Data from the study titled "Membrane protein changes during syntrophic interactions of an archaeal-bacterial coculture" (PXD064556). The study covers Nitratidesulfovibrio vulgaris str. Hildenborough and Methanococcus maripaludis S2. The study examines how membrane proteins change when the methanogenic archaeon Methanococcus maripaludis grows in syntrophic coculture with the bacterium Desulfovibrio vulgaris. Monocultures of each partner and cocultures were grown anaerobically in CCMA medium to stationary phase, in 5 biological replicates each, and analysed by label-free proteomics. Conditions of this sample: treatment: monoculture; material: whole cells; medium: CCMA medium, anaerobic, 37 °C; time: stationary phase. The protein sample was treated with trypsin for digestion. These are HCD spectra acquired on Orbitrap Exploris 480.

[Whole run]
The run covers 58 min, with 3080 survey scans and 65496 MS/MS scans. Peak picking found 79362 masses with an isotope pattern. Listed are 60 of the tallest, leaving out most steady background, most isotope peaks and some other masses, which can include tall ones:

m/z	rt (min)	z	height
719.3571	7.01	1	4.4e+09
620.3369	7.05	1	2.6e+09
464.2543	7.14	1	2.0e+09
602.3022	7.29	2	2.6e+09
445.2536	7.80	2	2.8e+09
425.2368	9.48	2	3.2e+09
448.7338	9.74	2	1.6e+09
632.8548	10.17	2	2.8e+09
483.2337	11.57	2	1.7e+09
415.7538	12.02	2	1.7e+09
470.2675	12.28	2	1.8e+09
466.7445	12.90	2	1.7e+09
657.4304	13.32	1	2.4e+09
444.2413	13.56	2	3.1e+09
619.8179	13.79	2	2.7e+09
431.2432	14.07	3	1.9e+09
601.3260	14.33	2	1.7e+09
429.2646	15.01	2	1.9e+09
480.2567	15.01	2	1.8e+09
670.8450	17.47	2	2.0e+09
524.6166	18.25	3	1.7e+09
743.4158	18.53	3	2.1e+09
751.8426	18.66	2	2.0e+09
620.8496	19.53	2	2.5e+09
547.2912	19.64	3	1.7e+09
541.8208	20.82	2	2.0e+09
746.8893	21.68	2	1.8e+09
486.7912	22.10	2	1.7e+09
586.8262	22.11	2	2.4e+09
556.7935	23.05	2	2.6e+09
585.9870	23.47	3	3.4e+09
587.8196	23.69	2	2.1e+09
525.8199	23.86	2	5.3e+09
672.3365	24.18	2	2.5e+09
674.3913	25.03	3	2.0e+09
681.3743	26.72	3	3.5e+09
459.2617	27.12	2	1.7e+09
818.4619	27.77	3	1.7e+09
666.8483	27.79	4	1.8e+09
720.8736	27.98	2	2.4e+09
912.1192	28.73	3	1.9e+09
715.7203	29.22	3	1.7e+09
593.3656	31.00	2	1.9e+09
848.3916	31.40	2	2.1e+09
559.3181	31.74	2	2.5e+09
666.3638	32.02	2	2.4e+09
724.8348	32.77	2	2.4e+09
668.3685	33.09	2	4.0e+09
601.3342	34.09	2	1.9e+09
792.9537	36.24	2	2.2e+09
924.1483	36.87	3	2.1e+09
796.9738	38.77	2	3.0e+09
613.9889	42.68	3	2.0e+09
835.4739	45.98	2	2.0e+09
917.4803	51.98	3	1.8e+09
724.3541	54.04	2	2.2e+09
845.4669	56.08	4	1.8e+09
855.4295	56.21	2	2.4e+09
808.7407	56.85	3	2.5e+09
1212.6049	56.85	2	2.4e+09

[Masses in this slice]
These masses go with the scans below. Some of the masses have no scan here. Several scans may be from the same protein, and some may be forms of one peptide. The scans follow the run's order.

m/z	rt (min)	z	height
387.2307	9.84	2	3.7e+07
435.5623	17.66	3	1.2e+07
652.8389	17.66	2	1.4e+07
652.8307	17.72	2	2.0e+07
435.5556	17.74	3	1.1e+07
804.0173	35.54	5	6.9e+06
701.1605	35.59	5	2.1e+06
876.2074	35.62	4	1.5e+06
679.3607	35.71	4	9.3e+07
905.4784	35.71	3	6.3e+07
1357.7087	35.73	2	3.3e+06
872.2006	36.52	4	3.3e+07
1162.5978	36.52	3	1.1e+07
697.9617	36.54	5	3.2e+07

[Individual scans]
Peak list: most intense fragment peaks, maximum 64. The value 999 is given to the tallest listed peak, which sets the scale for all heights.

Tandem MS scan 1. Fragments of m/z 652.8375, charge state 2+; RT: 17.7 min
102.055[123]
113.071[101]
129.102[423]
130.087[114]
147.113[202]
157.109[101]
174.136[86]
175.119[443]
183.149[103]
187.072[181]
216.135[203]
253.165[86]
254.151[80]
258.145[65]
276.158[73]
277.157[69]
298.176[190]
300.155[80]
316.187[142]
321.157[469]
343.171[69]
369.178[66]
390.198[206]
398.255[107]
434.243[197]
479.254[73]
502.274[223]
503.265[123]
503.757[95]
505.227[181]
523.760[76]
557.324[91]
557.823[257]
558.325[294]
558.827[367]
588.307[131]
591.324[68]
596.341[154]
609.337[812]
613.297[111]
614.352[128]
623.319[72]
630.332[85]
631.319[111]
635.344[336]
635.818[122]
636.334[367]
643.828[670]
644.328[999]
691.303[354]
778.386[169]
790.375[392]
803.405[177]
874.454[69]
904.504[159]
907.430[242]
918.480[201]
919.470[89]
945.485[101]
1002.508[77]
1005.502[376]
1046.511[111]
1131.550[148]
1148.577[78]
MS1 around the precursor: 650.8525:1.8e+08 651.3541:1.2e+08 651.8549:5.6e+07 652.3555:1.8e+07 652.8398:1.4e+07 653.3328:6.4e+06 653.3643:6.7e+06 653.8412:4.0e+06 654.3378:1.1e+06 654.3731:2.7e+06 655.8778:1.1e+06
Likeliest peptide: EGISKVWDNEK (fairly confident)
From: 3-isopropylmalate dehydratase large subunit (leuC, Q6LY44)
Fragment ions:
102.055[123] (a1)
113.071[101] (n/a)
129.102[423] (y1-18)
130.087[114] (y1-17)
147.113[202] (y1)
157.109[101] (n/a)
174.136[86] (n/a)
175.119[443] (n/a)
183.149[103] (n/a)
187.072[181] (b2)
216.135[203] (n/a)
253.165[86] (n/a)
254.151[80] (n/a)
258.145[65] (b5^2+)
276.158[73] (y2)
277.157[69] (n/a)
298.176[190] (n/a)
300.155[80] (b3)
316.187[142] (n/a)
321.157[469] (n/a)
343.171[69] (n/a)
369.178[66] (b4-18)
390.198[206] (y3)
398.255[107] (n/a)
434.243[197] (n/a)
479.254[73] (n/a)
502.274[223] (n/a)
503.265[123] (n/a)
503.757[95] (n/a)
505.227[181] (y4)
523.760[76] (n/a)
557.324[91] (n/a)
557.823[257] (n/a)
558.325[294] (n/a)
558.827[367] (n/a)
588.307[131] (y10^2+)
591.324[68] (n/a)
596.341[154] (b6-18)
609.337[812] (n/a)
613.297[111] (n/a)
614.352[128] (b6)
623.319[72] (n/a)
630.332[85] (n/a)
631.319[111] (n/a)
635.344[336] (n/a)
635.818[122] (n/a)
636.334[367] (n/a)
643.828[670] (prec-18^2+)
644.328[999] (prec-18^2+ isotope)
691.303[354] (y5)
778.386[169] (n/a)
790.375[392] (y6)
803.405[177] (n/a)
874.454[69] (n/a)
904.504[159] (n/a)
907.430[242] (n/a)
918.480[201] (n/a)
919.470[89] (n/a)
945.485[101] (n/a)
1002.508[77] (n/a)
1005.502[376] (y8)
1046.511[111] (n/a)
1131.550[148] (n/a)
1148.577[78] (n/a)
Likely co-fragmented peptide: GALREFEAAGER, 2+, precursor 653.33. Ions: y1 175.119, b4 398.255, b7 803.405, b9 945.485, b10 1002.508, b11 1131.550

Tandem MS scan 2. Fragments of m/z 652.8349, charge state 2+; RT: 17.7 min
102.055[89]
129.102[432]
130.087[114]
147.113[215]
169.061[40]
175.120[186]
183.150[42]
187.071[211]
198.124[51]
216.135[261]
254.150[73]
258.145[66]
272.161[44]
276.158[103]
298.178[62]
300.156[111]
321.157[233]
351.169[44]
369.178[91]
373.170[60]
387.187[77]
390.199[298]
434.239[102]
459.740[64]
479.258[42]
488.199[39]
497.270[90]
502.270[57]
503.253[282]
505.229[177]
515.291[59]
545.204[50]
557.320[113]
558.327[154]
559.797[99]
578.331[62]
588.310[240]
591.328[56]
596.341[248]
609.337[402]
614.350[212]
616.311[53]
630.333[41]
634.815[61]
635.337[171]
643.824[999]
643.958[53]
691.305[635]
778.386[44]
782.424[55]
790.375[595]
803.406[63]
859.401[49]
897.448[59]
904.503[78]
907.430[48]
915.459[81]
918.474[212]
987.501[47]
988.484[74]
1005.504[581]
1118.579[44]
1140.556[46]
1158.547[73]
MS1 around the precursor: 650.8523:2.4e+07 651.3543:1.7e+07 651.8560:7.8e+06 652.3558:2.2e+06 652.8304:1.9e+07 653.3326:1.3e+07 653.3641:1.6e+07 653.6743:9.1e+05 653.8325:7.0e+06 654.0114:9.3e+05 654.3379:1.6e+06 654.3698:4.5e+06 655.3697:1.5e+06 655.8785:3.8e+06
Same precursor as scan 1 and at about the same time. Shared peaks include scan 1's y1, y2, y3, y4, y5, y6, y8 and y10^2+.
Likeliest peptide: EGISKVWDNEK (fairly confident)
From: 3-isopropylmalate dehydratase large subunit (leuC, Q6LY44)
Fragment ions:
102.055[89] (a1)
129.102[432] (y1-18)
130.087[114] (y1-17)
147.113[215] (y1)
169.061[40] (b2-18)
175.120[186] (n/a)
183.150[42] (n/a)
187.071[211] (b2)
198.124[51] (int SK-18)
216.135[261] (int SK)
254.150[73] (n/a)
258.145[66] (b5^2+)
272.161[44] (a3)
276.158[103] (y2)
298.178[62] (n/a)
300.156[111] (b3)
321.157[233] (n/a)
351.169[44] (n/a)
369.178[91] (b4-18)
373.170[60] (y3-17)
387.187[77] (b4)
390.199[298] (y3)
434.239[102] (n/a)
459.740[64] (y7^2+)
479.258[42] (n/a)
488.199[39] (y4-17)
497.270[90] (b5-18)
502.270[57] (n/a)
503.253[282] (y8^2+)
505.229[177] (y4)
515.291[59] (n/a)
545.204[50] (int WDNE)
557.320[113] (n/a)
558.327[154] (n/a)
559.797[99] (y9^2+)
578.331[62] (n/a)
588.310[240] (y10^2+)
591.328[56] (n/a)
596.341[248] (b6-18)
609.337[402] (n/a)
614.350[212] (b6)
616.311[53] (n/a)
630.333[41] (n/a)
634.815[61] (n/a)
635.337[171] (n/a)
643.824[999] (prec-18^2+)
643.958[53] (n/a)
691.305[635] (y5)
778.386[44] (n/a)
782.424[55] (b7-18)
790.375[595] (y6)
803.406[63] (n/a)
859.401[49] (n/a)
897.448[59] (b8-18)
904.503[78] (n/a)
907.430[48] (n/a)
915.459[81] (b8)
918.474[212] (y7)
987.501[47] (y8-18)
988.484[74] (y8-17)
1005.504[581] (y8)
1118.579[44] (y9)
1140.556[46] (n/a)
1158.547[73] (b10)

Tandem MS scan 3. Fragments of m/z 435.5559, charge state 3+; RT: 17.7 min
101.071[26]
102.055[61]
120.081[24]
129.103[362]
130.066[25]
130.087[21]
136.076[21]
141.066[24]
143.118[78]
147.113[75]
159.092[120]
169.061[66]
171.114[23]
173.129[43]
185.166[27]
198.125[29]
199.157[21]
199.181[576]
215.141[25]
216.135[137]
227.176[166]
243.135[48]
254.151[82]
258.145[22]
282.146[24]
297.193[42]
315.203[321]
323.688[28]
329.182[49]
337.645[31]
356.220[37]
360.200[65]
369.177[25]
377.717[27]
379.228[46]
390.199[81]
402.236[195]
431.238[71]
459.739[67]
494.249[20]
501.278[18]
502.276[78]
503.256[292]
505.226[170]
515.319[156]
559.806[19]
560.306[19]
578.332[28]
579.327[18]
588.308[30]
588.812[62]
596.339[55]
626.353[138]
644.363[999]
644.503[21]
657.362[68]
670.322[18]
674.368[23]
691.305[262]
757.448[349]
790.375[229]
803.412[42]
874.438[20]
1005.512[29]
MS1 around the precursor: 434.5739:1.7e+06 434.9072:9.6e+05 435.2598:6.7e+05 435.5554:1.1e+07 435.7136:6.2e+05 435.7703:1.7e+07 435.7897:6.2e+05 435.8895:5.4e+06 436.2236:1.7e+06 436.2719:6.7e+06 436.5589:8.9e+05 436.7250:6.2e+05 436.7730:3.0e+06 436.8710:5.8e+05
The same neutral mass as scan 2, in a different charge state and at about the same time. Shared peaks include that scan's y3, y4, y5, y6, y7^2+, y8, y8^2+ and y10^2+.
Likeliest peptide: EGISKVWDNEK (confident)
From: 3-isopropylmalate dehydratase large subunit (leuC, Q6LY44)
Fragment ions:
101.071[26] (n/a)
102.055[61] (a1)
120.081[24] (n/a)
129.103[362] (y1-18)
130.066[25] (y2-17^2+)
130.087[21] (y1-17)
136.076[21] (n/a)
141.066[24] (n/a)
143.118[78] (n/a)
147.113[75] (y1)
159.092[120] (immonium W)
169.061[66] (b2-18)
171.114[23] (n/a)
173.129[43] (n/a)
185.166[27] (n/a)
198.125[29] (n/a)
199.157[21] (n/a)
199.181[576] (n/a)
215.141[25] (n/a)
216.135[137] (n/a)
227.176[166] (n/a)
243.135[48] (n/a)
254.151[82] (n/a)
258.145[22] (b5^2+)
282.146[24] (b3-18)
297.193[42] (n/a)
315.203[321] (n/a)
323.688[28] (n/a)
329.182[49] (n/a)
337.645[31] (y5-17^2+)
356.220[37] (n/a)
360.200[65] (n/a)
369.177[25] (b4-18)
377.717[27] (n/a)
379.228[46] (n/a)
390.199[81] (y3)
402.236[195] (n/a)
431.238[71] (n/a)
459.739[67] (y7^2+)
494.249[20] (y8-18^2+)
501.278[18] (n/a)
502.276[78] (n/a)
503.256[292] (y8^2+)
505.226[170] (y4)
515.319[156] (n/a)
559.806[19] (n/a)
560.306[19] (n/a)
578.332[28] (n/a)
579.327[18] (n/a)
588.308[30] (y10^2+)
588.812[62] (n/a)
596.339[55] (b6-18)
626.353[138] (n/a)
644.363[999] (n/a)
644.503[21] (n/a)
657.362[68] (n/a)
670.322[18] (n/a)
674.368[23] (n/a)
691.305[262] (y5)
757.448[349] (n/a)
790.375[229] (y6)
803.412[42] (n/a)
874.438[20] (n/a)
1005.512[29] (y8)
Likely co-fragmented peptide: IIEISPAK, 2+, precursor 435.77. Ions: b2 227.176, y3 315.203, b3 356.220, y4 402.236, y5 515.319, y6 644.363, y7 757.448

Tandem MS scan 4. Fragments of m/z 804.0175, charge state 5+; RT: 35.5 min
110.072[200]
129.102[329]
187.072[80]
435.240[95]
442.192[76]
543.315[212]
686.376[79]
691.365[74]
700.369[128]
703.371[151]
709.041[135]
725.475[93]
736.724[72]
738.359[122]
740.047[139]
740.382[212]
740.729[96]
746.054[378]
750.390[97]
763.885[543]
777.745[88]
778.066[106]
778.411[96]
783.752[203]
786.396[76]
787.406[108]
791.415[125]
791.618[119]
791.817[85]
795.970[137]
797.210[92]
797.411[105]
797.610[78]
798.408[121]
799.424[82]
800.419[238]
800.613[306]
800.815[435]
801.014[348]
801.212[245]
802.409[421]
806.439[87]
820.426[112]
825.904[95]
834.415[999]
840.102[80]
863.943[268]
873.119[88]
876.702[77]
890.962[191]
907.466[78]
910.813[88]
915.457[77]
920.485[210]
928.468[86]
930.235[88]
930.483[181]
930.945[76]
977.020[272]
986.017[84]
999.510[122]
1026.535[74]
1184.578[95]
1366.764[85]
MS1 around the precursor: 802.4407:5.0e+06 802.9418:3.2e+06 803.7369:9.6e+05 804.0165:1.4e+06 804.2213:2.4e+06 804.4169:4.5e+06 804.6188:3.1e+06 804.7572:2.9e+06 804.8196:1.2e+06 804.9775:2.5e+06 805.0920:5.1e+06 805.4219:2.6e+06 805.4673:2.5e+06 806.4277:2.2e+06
Likeliest peptide: EGISKVWDNEKIVIPFDHQIPADSINAAENHILM[Oxidation]R (fairly confident)
From: 3-isopropylmalate dehydratase large subunit (leuC, Q6LY44)
Fragment ions:
110.072[200] (immonium H)
129.102[329] (n/a)
187.072[80] (b2)
435.240[95] (y3)
442.192[76] (n/a)
543.315[212] (n/a)
686.376[79] (n/a)
691.365[74] (b12-18^2+)
700.369[128] (b12^2+)
703.371[151] (b18^3+)
709.041[135] (n/a)
725.475[93] (n/a)
736.724[72] (n/a)
738.359[122] (int PFDHQI)
740.047[139] (n/a)
740.382[212] (n/a)
740.729[96] (n/a)
746.054[378] (b19^3+)
750.390[97] (n/a)
763.885[543] (n/a)
777.745[88] (n/a)
778.066[106] (n/a)
778.411[96] (n/a)
783.752[203] (b20^3+)
786.396[76] (n/a)
787.406[108] (n/a)
791.415[125] (n/a)
791.618[119] (n/a)
791.817[85] (n/a)
795.970[137] (n/a)
797.210[92] (n/a)
797.411[105] (n/a)
797.610[78] (n/a)
798.408[121] (n/a)
799.424[82] (y6)
800.419[238] (b7)
800.613[306] (prec-17^5+)
800.815[435] (prec-17^5+ isotope)
801.014[348] (prec-17^5+ 2nd isotope)
801.212[245] (prec-17^5+ 3rd isotope)
802.409[421] (y21^3+)
806.439[87] (b14^2+)
820.426[112] (n/a)
825.904[95] (y15-17^2+)
834.415[999] (y15^2+)
840.102[80] (y22^3+)
863.943[268] (n/a)
873.119[88] (y23^3+)
876.702[77] (n/a)
890.962[191] (y16^2+)
907.466[78] (n/a)
910.813[88] (y24^3+)
915.457[77] (b8)
920.485[210] (n/a)
928.468[86] (y7)
930.235[88] (n/a)
930.483[181] (n/a)
930.945[76] (n/a)
977.020[272] (b17-18^2+)
986.017[84] (b17^2+)
999.510[122] (y8)
1026.535[74] (n/a)
1184.578[95] (y10)
1366.764[85] (n/a)

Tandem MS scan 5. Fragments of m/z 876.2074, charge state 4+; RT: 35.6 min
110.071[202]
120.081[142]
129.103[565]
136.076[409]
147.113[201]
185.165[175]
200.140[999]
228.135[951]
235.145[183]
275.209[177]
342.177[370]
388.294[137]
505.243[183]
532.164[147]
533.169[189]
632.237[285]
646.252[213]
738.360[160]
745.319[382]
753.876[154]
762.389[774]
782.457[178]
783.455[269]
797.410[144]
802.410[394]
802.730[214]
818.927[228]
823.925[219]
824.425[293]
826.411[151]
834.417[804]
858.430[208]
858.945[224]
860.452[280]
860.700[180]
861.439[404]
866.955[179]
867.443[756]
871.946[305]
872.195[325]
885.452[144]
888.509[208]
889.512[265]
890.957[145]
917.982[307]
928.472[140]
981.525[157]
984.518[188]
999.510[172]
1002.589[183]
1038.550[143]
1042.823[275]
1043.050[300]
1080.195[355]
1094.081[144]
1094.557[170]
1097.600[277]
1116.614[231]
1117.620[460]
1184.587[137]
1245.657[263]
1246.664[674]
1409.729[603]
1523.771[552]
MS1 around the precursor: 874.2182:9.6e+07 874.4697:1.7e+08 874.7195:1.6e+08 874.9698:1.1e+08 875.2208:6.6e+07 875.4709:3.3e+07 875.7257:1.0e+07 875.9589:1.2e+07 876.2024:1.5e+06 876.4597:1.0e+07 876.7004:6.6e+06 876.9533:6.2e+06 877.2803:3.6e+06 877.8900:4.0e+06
Compared with scan 4, the neutral mass is about 514.25 Da lighter. The peaks in common include scan 4's y7, y8, y10, y15^2+ and y16^2+.
Likeliest peptide: VWDNEKIVIPFDHQIPADSINAAENHILM[Oxidation]R (fairly confident)
From: 3-isopropylmalate dehydratase large subunit (leuC, Q6LY44)
Fragment ions:
110.071[202] (immonium H)
120.081[142] (immonium F)
129.103[565] (n/a)
136.076[409] (n/a)
147.113[201] (n/a)
185.165[175] (n/a)
200.140[999] (n/a)
228.135[951] (n/a)
235.145[183] (n/a)
275.209[177] (n/a)
342.177[370] (n/a)
388.294[137] (n/a)
505.243[183] (n/a)
532.164[147] (n/a)
533.169[189] (n/a)
632.237[285] (n/a)
646.252[213] (n/a)
738.360[160] (int PFDHQI)
745.319[382] (n/a)
753.876[154] (n/a)
762.389[774] (n/a)
782.457[178] (n/a)
783.455[269] (n/a)
797.410[144] (b13^2+)
802.410[394] (n/a)
802.730[214] (n/a)
818.927[228] (n/a)
823.925[219] (n/a)
824.425[293] (n/a)
826.411[151] (n/a)
834.417[804] (y15^2+)
858.430[208] (n/a)
858.945[224] (n/a)
860.452[280] (n/a)
860.700[180] (n/a)
861.439[404] (b14^2+)
866.955[179] (n/a)
867.443[756] (b7-18)
871.946[305] (prec-17^4+)
872.195[325] (prec-17^4+ isotope)
885.452[144] (b7)
888.509[208] (n/a)
889.512[265] (n/a)
890.957[145] (y16^2+)
917.982[307] (b15^2+)
928.472[140] (y7)
981.525[157] (n/a)
984.518[188] (b8)
999.510[172] (y8)
1002.589[183] (n/a)
1038.550[143] (n/a)
1042.823[275] (n/a)
1043.050[300] (n/a)
1080.195[355] (n/a)
1094.081[144] (n/a)
1094.557[170] (n/a)
1097.600[277] (b9)
1116.614[231] (n/a)
1117.620[460] (n/a)
1184.587[137] (y10)
1245.657[263] (n/a)
1246.664[674] (n/a)
1409.729[603] (n/a)
1523.771[552] (n/a)
Likely co-fragmented peptide: NLNYEDIEEEILKK, 2+, precursor 875.45. Ions: y1 147.113, b2 228.135, y2 275.209, b3 342.177, y3 388.294, b4 505.243, y7 888.509, y9 1116.614, y10 1245.657

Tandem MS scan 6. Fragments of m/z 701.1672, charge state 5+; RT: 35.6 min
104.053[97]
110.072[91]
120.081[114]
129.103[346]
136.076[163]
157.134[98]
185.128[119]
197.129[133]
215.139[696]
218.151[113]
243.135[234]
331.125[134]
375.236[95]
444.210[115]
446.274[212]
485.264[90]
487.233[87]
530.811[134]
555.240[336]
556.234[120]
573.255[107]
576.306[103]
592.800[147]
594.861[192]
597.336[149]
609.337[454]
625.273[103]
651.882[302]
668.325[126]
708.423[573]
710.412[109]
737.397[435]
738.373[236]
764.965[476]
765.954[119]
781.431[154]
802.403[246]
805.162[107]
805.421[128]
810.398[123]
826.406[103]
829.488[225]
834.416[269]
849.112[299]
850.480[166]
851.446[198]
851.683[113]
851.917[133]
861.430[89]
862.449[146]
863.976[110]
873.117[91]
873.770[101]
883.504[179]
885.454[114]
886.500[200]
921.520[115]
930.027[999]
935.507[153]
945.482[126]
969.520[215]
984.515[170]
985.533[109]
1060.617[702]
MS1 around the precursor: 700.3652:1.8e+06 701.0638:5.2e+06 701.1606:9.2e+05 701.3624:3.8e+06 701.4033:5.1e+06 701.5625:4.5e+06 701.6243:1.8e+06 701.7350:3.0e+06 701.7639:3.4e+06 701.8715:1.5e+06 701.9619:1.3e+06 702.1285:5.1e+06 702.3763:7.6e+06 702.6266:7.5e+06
Same neutral mass as scan 5, at another charge and at about the same time. Shared peaks include scan 5's b7, b8, b14^2+ and y15^2+.
Likeliest peptide: VWDNEKIVIPFDHQIPADSINAAENHILM[Oxidation]R (tentative)
From: 3-isopropylmalate dehydratase large subunit (leuC, Q6LY44), if the peptide is right
Fragment ions:
104.053[97] (immonium M)
110.072[91] (immonium H)
120.081[114] (immonium F)
129.103[346] (n/a)
136.076[163] (n/a)
157.134[98] (n/a)
185.128[119] (n/a)
197.129[133] (n/a)
215.139[696] (n/a)
218.151[113] (n/a)
243.135[234] (n/a)
331.125[134] (n/a)
375.236[95] (n/a)
444.210[115] (n/a)
446.274[212] (n/a)
485.264[90] (n/a)
487.233[87] (n/a)
530.811[134] (n/a)
555.240[336] (n/a)
556.234[120] (n/a)
573.255[107] (n/a)
576.306[103] (n/a)
592.800[147] (y10^2+)
594.861[192] (n/a)
597.336[149] (n/a)
609.337[454] (n/a)
625.273[103] (n/a)
651.882[302] (n/a)
668.325[126] (n/a)
708.423[573] (n/a)
710.412[109] (n/a)
737.397[435] (n/a)
738.373[236] (n/a)
764.965[476] (n/a)
765.954[119] (n/a)
781.431[154] (n/a)
802.403[246] (y21^3+)
805.162[107] (n/a)
805.421[128] (n/a)
810.398[123] (n/a)
826.406[103] (n/a)
829.488[225] (n/a)
834.416[269] (y15^2+)
849.112[299] (n/a)
850.480[166] (n/a)
851.446[198] (n/a)
851.683[113] (n/a)
851.917[133] (n/a)
861.430[89] (b14^2+)
862.449[146] (n/a)
863.976[110] (n/a)
873.117[91] (y23^3+)
873.770[101] (n/a)
883.504[179] (n/a)
885.454[114] (b7)
886.500[200] (n/a)
921.520[115] (n/a)
930.027[999] (n/a)
935.507[153] (y8-64)
945.482[126] (n/a)
969.520[215] (n/a)
984.515[170] (b8)
985.533[109] (n/a)
1060.617[702] (n/a)
Likely co-fragmented peptide: EISNELLNKPLIQYAISR, 3+, precursor 701.07. Ions: b2 243.135, y3 375.236, b4 444.210, y4 446.274, b5 573.255, y5 609.337, y6 737.397, y7 850.480, y9 1060.617

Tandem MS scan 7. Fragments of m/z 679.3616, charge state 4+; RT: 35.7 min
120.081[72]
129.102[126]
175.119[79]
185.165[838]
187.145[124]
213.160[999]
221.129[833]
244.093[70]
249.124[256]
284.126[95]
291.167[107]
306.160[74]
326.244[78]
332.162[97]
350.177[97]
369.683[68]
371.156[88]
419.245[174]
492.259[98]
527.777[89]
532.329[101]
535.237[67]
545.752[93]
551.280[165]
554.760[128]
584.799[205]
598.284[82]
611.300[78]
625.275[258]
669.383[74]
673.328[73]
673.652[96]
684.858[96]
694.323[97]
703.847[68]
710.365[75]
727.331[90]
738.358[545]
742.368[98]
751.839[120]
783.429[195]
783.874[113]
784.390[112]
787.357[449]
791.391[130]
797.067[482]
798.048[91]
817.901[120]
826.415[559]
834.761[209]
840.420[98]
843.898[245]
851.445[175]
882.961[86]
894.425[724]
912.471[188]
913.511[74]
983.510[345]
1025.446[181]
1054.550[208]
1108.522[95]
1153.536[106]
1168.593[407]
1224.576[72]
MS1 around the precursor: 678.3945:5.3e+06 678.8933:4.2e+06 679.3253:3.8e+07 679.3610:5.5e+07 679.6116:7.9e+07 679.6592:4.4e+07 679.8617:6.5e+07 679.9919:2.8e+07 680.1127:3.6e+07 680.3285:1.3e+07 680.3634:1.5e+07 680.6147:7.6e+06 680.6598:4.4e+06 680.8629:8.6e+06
Likeliest peptide: IVIPFDHQIPADSINAAENHILMR (confident)
From: 3-isopropylmalate dehydratase large subunit (leuC, Q6LY44)
Fragment ions:
120.081[72] (immonium F)
129.102[126] (n/a)
175.119[79] (y1)
185.165[838] (a2)
187.145[124] (n/a)
213.160[999] (b2)
221.129[833] (n/a)
244.093[70] (int EN)
249.124[256] (n/a)
284.126[95] (int PAD)
291.167[107] (n/a)
306.160[74] (y2)
326.244[78] (b3)
332.162[97] (n/a)
350.177[97] (n/a)
369.683[68] (n/a)
371.156[88] (int PADS)
419.245[174] (y3)
492.259[98] (y8^2+)
527.777[89] (y9^2+)
532.329[101] (y4)
535.237[67] (n/a)
545.752[93] (n/a)
551.280[165] (y15^3+)
554.760[128] (n/a)
584.799[205] (y10^2+)
598.284[82] (int PADSIN)
611.300[78] (n/a)
625.275[258] (int PFDHQ)
669.383[74] (y5)
673.328[73] (n/a)
673.652[96] (n/a)
684.858[96] (y12^2+)
694.323[97] (n/a)
703.847[68] (n/a)
710.365[75] (n/a)
727.331[90] (n/a)
738.358[545] (int PFDHQI)
742.368[98] (y13^2+)
751.839[120] (n/a)
783.429[195] (y6)
783.874[113] (n/a)
784.390[112] (n/a)
787.357[449] (n/a)
791.391[130] (n/a)
797.067[482] (y21^3+)
798.048[91] (n/a)
817.901[120] (y15-17^2+)
826.415[559] (y15^2+)
834.761[209] (y22^3+)
840.420[98] (n/a)
843.898[245] (n/a)
851.445[175] (n/a)
882.961[86] (y16^2+)
894.425[724] (n/a)
912.471[188] (y7)
913.511[74] (n/a)
983.510[345] (y8)
1025.446[181] (n/a)
1054.550[208] (y9)
1108.522[95] (n/a)
1153.536[106] (n/a)
1168.593[407] (y10)
1224.576[72] (n/a)
Likely co-fragmented peptide: TFTIADYAKLDFDEDSGK, 3+, precursor 679.32. Ions: b2 249.124, y3 291.167, y5 535.237, y9 1025.446, y10 1153.536, y11 1224.576

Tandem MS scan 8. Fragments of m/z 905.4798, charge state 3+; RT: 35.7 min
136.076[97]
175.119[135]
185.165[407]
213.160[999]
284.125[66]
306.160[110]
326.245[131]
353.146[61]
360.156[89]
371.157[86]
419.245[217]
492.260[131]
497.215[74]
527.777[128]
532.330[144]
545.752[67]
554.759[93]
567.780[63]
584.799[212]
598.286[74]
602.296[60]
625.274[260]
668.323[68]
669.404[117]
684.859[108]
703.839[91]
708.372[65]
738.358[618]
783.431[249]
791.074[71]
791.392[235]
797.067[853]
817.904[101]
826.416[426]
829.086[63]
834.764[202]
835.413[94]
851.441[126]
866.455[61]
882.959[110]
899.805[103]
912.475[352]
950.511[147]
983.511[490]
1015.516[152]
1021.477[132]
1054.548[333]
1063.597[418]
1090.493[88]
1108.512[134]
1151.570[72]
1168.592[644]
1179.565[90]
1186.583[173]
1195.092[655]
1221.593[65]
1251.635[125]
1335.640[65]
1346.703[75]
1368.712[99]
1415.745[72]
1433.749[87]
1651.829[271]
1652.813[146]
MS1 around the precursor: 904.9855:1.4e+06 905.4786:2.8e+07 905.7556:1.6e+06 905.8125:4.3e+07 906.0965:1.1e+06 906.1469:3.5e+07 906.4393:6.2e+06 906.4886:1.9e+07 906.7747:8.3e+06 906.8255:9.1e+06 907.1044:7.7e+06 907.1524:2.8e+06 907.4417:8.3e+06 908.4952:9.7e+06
Same neutral mass as scan 7, at another charge and at about the same time. The peaks in common include that scan's y9^2+, y10, y10^2+, y12^2+, y15^2+, y16^2+, y21^3+ and y22^3+.
Likeliest peptide: IVIPFDHQIPADSINAAENHILMR (confident)
From: 3-isopropylmalate dehydratase large subunit (leuC, Q6LY44)
Fragment ions:
136.076[97] (n/a)
175.119[135] (y1)
185.165[407] (a2)
213.160[999] (b2)
284.125[66] (int PAD)
306.160[110] (y2)
326.245[131] (b3)
353.146[61] (n/a)
360.156[89] (int PFD)
371.157[86] (int PADS)
419.245[217] (y3)
492.260[131] (y8^2+)
497.215[74] (int PFDH)
527.777[128] (y9^2+)
532.330[144] (y4)
545.752[67] (n/a)
554.759[93] (n/a)
567.780[63] (n/a)
584.799[212] (y10^2+)
598.286[74] (int PADSIN)
602.296[60] (n/a)
625.274[260] (int PFDHQ)
668.323[68] (n/a)
669.404[117] (n/a)
684.859[108] (y12^2+)
703.839[91] (n/a)
708.372[65] (b13-18^2+)
738.358[618] (int PFDHQI)
783.431[249] (y6)
791.074[71] (n/a)
791.392[235] (n/a)
797.067[853] (y21^3+)
817.904[101] (y15-17^2+)
826.416[426] (y15^2+)
829.086[63] (n/a)
834.764[202] (y22^3+)
835.413[94] (n/a)
851.441[126] (n/a)
866.455[61] (b16^2+)
882.959[110] (y16^2+)
899.805[103] (prec-17^3+)
912.475[352] (y7)
950.511[147] (b8)
983.511[490] (y8)
1015.516[152] (y18^2+)
1021.477[132] (n/a)
1054.548[333] (y9)
1063.597[418] (b9)
1090.493[88] (n/a)
1108.512[134] (n/a)
1151.570[72] (y10-17)
1168.592[644] (y10)
1179.565[90] (n/a)
1186.583[173] (y21-17^2+)
1195.092[655] (y21^2+)
1221.593[65] (n/a)
1251.635[125] (y22^2+)
1335.640[65] (n/a)
1346.703[75] (b12)
1368.712[99] (y12)
1415.745[72] (b13-18)
1433.749[87] (b13)
1651.829[271] (y15)
1652.813[146] (n/a)

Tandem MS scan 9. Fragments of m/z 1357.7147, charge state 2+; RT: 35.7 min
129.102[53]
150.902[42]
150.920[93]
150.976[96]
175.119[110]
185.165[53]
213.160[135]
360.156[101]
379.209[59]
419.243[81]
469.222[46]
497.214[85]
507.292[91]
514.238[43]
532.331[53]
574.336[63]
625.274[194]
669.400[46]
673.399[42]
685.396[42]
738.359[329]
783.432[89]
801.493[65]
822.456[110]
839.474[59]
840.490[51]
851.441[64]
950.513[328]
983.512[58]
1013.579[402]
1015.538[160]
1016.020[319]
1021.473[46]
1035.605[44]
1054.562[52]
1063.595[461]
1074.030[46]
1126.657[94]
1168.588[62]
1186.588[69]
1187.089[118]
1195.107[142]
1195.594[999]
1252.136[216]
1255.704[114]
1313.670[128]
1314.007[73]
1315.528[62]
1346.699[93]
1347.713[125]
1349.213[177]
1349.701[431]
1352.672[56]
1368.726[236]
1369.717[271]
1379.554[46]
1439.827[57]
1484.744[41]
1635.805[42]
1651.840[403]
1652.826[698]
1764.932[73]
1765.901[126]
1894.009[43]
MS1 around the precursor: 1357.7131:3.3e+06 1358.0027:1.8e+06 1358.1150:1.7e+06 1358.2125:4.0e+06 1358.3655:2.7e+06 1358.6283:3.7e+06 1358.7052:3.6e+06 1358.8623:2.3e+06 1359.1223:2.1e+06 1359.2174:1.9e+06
The same neutral mass as scan 7, at another charge and at about the same time. The peaks in common include scan 7's b2, y1, y3, y4, y6, y8, y9 and y10.
Likeliest peptide: IVIPFDHQIPADSINAAENHILMR (confident)
From: 3-isopropylmalate dehydratase large subunit (leuC, Q6LY44)
Fragment ions:
129.102[53] (n/a)
150.902[42] (n/a)
150.920[93] (n/a)
150.976[96] (n/a)
175.119[110] (y1)
185.165[53] (a2)
213.160[135] (b2)
360.156[101] (int PFD)
379.209[59] (int HQI)
419.243[81] (y3)
469.222[46] (n/a)
497.214[85] (int PFDH)
507.292[91] (n/a)
514.238[43] (n/a)
532.331[53] (y4)
574.336[63] (n/a)
625.274[194] (int PFDHQ)
669.400[46] (n/a)
673.399[42] (n/a)
685.396[42] (b6)
738.359[329] (int PFDHQI)
783.432[89] (y6)
801.493[65] (n/a)
822.456[110] (b7)
839.474[59] (n/a)
840.490[51] (n/a)
851.441[64] (n/a)
950.513[328] (b8)
983.512[58] (y8)
1013.579[402] (n/a)
1015.538[160] (n/a)
1016.020[319] (n/a)
1021.473[46] (n/a)
1035.605[44] (a9)
1054.562[52] (y9)
1063.595[461] (b9)
1074.030[46] (n/a)
1126.657[94] (n/a)
1168.588[62] (y10)
1186.588[69] (y21-17^2+)
1187.089[118] (y21-17^2+ isotope)
1195.107[142] (y21^2+)
1195.594[999] (n/a)
1252.136[216] (n/a)
1255.704[114] (n/a)
1313.670[128] (n/a)
1314.007[73] (n/a)
1315.528[62] (n/a)
1346.699[93] (b12)
1347.713[125] (b12 isotope)
1349.213[177] (prec-17^2+)
1349.701[431] (n/a)
1352.672[56] (n/a)
1368.726[236] (y12)
1369.717[271] (n/a)
1379.554[46] (n/a)
1439.827[57] (n/a)
1484.744[41] (n/a)
1635.805[42] (n/a)
1651.840[403] (y15)
1652.826[698] (n/a)
1764.932[73] (y16)
1765.901[126] (n/a)
1894.009[43] (n/a)

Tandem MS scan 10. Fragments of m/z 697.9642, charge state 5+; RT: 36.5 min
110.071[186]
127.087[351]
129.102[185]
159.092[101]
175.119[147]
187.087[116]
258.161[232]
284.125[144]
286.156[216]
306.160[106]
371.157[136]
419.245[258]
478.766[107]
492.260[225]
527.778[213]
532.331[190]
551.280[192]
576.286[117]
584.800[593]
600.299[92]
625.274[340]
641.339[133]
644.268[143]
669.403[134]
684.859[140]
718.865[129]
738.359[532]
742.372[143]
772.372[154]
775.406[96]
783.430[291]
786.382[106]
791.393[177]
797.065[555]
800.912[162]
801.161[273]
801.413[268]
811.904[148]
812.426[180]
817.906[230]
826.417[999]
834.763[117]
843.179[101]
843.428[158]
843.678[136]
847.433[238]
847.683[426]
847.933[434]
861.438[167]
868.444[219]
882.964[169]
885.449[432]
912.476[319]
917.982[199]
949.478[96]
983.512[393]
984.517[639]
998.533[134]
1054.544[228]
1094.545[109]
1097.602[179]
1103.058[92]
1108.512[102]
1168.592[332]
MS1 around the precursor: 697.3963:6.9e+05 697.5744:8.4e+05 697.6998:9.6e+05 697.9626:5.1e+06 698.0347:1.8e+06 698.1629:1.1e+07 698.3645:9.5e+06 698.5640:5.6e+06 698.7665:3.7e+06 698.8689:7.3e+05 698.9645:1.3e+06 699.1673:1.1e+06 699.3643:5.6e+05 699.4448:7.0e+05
Against scan 5, this peptide measures about 16.02 Da lighter. Recurring here: that scan's b7, b8, b9, b14^2+ and b15^2+. Moved by the same mass, divided by the ion's charge: that scan's y7 to 912.476, y8 to 983.512, y10 to 1168.592, y15^2+ to 826.417, y16^2+ to 882.964.
Likeliest peptide: VWDNEKIVIPFDHQIPADSINAAENHILMR (confident)
From: 3-isopropylmalate dehydratase large subunit (leuC, Q6LY44)
Fragment ions:
110.071[186] (immonium H)
127.087[351] (n/a)
129.102[185] (n/a)
159.092[101] (immonium W)
175.119[147] (y1)
187.087[116] (n/a)
258.161[232] (a2)
284.125[144] (int PAD)
286.156[216] (b2)
306.160[106] (y2)
371.157[136] (int PADS)
419.245[258] (y3)
478.766[107] (n/a)
492.260[225] (y8^2+)
527.778[213] (y9^2+)
532.331[190] (y4)
551.280[192] (y15^3+)
576.286[117] (y10-17^2+)
584.800[593] (y10^2+)
600.299[92] (n/a)
625.274[340] (int PFDHQ)
641.339[133] (y11^2+)
644.268[143] (b5)
669.403[134] (n/a)
684.859[140] (y12^2+)
718.865[129] (n/a)
738.359[532] (int PFDHQI)
742.372[143] (y13^2+)
772.372[154] (n/a)
775.406[96] (n/a)
783.430[291] (y6)
786.382[106] (n/a)
791.393[177] (n/a)
797.065[555] (y21^3+)
800.912[162] (n/a)
801.161[273] (n/a)
801.413[268] (n/a)
811.904[148] (n/a)
812.426[180] (n/a)
817.906[230] (y15-17^2+)
826.417[999] (y15^2+)
834.763[117] (y22^3+)
843.179[101] (n/a)
843.428[158] (n/a)
843.678[136] (n/a)
847.433[238] (n/a)
847.683[426] (n/a)
847.933[434] (n/a)
861.438[167] (b14^2+)
868.444[219] (n/a)
882.964[169] (y16^2+)
885.449[432] (b7)
912.476[319] (y7)
917.982[199] (b15^2+)
949.478[96] (n/a)
983.512[393] (y8)
984.517[639] (b8)
998.533[134] (n/a)
1054.544[228] (y9)
1094.545[109] (b19-17^2+)
1097.602[179] (b9)
1103.058[92] (b19^2+)
1108.512[102] (n/a)
1168.592[332] (y10)

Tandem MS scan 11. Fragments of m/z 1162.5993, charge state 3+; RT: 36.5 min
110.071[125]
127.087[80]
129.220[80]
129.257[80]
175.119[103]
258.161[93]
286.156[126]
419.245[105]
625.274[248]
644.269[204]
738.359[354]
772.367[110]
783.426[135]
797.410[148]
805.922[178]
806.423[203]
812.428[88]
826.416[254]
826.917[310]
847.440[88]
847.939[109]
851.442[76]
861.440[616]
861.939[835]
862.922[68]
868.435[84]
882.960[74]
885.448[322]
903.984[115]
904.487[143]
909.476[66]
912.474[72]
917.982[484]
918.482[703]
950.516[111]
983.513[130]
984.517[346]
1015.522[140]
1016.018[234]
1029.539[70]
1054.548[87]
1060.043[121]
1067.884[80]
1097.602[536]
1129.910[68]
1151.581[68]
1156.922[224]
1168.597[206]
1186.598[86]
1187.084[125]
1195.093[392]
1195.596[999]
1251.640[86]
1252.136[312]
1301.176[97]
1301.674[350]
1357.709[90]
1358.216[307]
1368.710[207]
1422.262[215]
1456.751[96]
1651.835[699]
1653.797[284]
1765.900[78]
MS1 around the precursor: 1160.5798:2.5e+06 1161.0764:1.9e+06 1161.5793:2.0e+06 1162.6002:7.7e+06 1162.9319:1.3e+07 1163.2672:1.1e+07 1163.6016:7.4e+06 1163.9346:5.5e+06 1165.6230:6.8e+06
Same neutral mass as scan 10, in a different charge state and at about the same time. The peaks in common include that scan's y3, y6, y7, y8, y9, y10, y15^2+ and y16^2+.
Likeliest peptide: VWDNEKIVIPFDHQIPADSINAAENHILMR (confident)
From: 3-isopropylmalate dehydratase large subunit (leuC, Q6LY44)
Fragment ions:
110.071[125] (immonium H)
127.087[80] (n/a)
129.220[80] (n/a)
129.257[80] (n/a)
175.119[103] (y1)
258.161[93] (a2)
286.156[126] (b2)
419.245[105] (y3)
625.274[248] (int PFDHQ)
644.269[204] (b5)
738.359[354] (int PFDHQI)
772.367[110] (b6)
783.426[135] (y6)
797.410[148] (b13^2+)
805.922[178] (n/a)
806.423[203] (n/a)
812.428[88] (n/a)
826.416[254] (y15^2+)
826.917[310] (y15^2+ isotope)
847.440[88] (n/a)
847.939[109] (n/a)
851.442[76] (n/a)
861.440[616] (b14^2+)
861.939[835] (b14^2+ isotope)
862.922[68] (n/a)
868.435[84] (n/a)
882.960[74] (y16^2+)
885.448[322] (b7)
903.984[115] (n/a)
904.487[143] (n/a)
909.476[66] (n/a)
912.474[72] (y7)
917.982[484] (b15^2+)
918.482[703] (b15^2+ isotope)
950.516[111] (n/a)
983.513[130] (y8)
984.517[346] (b8)
1015.522[140] (y18^2+)
1016.018[234] (y18^2+ isotope)
1029.539[70] (n/a)
1054.548[87] (y9)
1060.043[121] (n/a)
1067.884[80] (n/a)
1097.602[536] (b9)
1129.910[68] (n/a)
1151.581[68] (n/a)
1156.922[224] (prec-17^3+)
1168.597[206] (y10)
1186.598[86] (n/a)
1187.084[125] (n/a)
1195.093[392] (y21^2+)
1195.596[999] (y21^2+ isotope)
1251.640[86] (y22^2+)
1252.136[312] (b22^2+)
1301.176[97] (y23^2+)
1301.674[350] (n/a)
1357.709[90] (y24^2+)
1358.216[307] (n/a)
1368.710[207] (y12)
1422.262[215] (n/a)
1456.751[96] (b12)
1651.835[699] (y15)
1653.797[284] (n/a)
1765.900[78] (n/a)

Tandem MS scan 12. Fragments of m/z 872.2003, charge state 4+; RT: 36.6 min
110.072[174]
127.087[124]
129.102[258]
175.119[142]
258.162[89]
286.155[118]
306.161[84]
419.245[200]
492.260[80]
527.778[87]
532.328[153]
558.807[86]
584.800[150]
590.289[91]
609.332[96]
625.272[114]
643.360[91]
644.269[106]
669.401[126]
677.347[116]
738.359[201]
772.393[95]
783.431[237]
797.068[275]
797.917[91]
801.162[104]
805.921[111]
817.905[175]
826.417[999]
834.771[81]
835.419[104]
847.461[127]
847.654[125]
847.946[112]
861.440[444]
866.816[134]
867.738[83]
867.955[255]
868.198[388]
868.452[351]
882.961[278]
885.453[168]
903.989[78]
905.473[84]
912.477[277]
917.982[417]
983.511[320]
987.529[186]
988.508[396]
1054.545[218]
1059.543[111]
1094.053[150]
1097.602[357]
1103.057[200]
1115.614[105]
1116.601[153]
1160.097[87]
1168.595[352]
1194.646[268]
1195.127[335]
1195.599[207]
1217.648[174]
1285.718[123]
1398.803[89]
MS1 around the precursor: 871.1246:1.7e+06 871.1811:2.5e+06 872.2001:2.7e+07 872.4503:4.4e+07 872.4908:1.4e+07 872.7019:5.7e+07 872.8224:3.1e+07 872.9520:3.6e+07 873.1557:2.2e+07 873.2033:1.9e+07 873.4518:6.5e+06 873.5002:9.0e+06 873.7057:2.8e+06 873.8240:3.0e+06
The same neutral mass as scan 11, at another charge and at about the same time. Shared peaks include that scan's y3, y6, y7, y8, y9, y10, y15^2+ and y16^2+.
Likeliest peptide: VWDNEKIVIPFDHQIPADSINAAENHILMR (confident)
From: 3-isopropylmalate dehydratase large subunit (leuC, Q6LY44)
Fragment ions:
110.072[174] (immonium H)
127.087[124] (n/a)
129.102[258] (n/a)
175.119[142] (y1)
258.162[89] (a2)
286.155[118] (b2)
306.161[84] (y2)
419.245[200] (y3)
492.260[80] (y8^2+)
527.778[87] (y9^2+)
532.328[153] (y4)
558.807[86] (n/a)
584.800[150] (y10^2+)
590.289[91] (n/a)
609.332[96] (n/a)
625.272[114] (int PFDHQ)
643.360[91] (n/a)
644.269[106] (b5)
669.401[126] (n/a)
677.347[116] (y18^3+)
738.359[201] (int PFDHQI)
772.393[95] (n/a)
783.431[237] (y6)
797.068[275] (y21^3+)
797.917[91] (n/a)
801.162[104] (n/a)
805.921[111] (n/a)
817.905[175] (y15-17^2+)
826.417[999] (y15^2+)
834.771[81] (n/a)
835.419[104] (n/a)
847.461[127] (n/a)
847.654[125] (n/a)
847.946[112] (n/a)
861.440[444] (b14^2+)
866.816[134] (n/a)
867.738[83] (n/a)
867.955[255] (n/a)
868.198[388] (n/a)
868.452[351] (n/a)
882.961[278] (y16^2+)
885.453[168] (b7)
903.989[78] (n/a)
905.473[84] (y24^3+)
912.477[277] (y7)
917.982[417] (b15^2+)
983.511[320] (y8)
987.529[186] (n/a)
988.508[396] (n/a)
1054.545[218] (y9)
1059.543[111] (b18^2+)
1094.053[150] (b19-18^2+)
1097.602[357] (b9)
1103.057[200] (b19^2+)
1115.614[105] (n/a)
1116.601[153] (n/a)
1160.097[87] (n/a)
1168.595[352] (y10)
1194.646[268] (b10)
1195.127[335] (n/a)
1195.599[207] (n/a)
1217.648[174] (n/a)
1285.718[123] (n/a)
1398.803[89] (n/a)
Likely co-fragmented peptide: KVGPFLTSADVVAITKGDIISQAER, 3+, precursor 872.50. Ions: y5 590.289, y9 988.508, b11 1115.614, y10 1116.601, y11 1217.648, b13 1285.718, b14 1398.803

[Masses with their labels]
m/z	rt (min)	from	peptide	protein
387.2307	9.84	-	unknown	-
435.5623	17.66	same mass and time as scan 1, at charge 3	EGISKVWDNEK	leuC
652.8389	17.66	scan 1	EGISKVWDNEK	leuC
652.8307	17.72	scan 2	EGISKVWDNEK	leuC
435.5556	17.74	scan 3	EGISKVWDNEK	leuC
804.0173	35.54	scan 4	EGISKVWDNEKIVIPFDHQIPADSINAAENHILM[Oxidation]R	leuC
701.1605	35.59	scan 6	VWDNEKIVIPFDHQIPADSINAAENHILM[Oxidation]R (uncertain)	leuC, if the peptide is right
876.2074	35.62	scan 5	VWDNEKIVIPFDHQIPADSINAAENHILM[Oxidation]R	leuC
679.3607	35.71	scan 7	IVIPFDHQIPADSINAAENHILMR	leuC
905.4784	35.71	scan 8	IVIPFDHQIPADSINAAENHILMR	leuC
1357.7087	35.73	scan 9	IVIPFDHQIPADSINAAENHILMR	leuC
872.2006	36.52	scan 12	VWDNEKIVIPFDHQIPADSINAAENHILMR	leuC
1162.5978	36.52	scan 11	VWDNEKIVIPFDHQIPADSINAAENHILMR	leuC
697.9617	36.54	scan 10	VWDNEKIVIPFDHQIPADSINAAENHILMR	leuC

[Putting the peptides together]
- Scans 1, 2, 3, 4, 5, 7, 8, 9, 10, 11 and 12: 4 peptides of 3-isopropylmalate dehydratase large subunit (leuC, Q6LY44). These scans cover residues 49-83 of its 424 residues. Scan 6 may belong here too.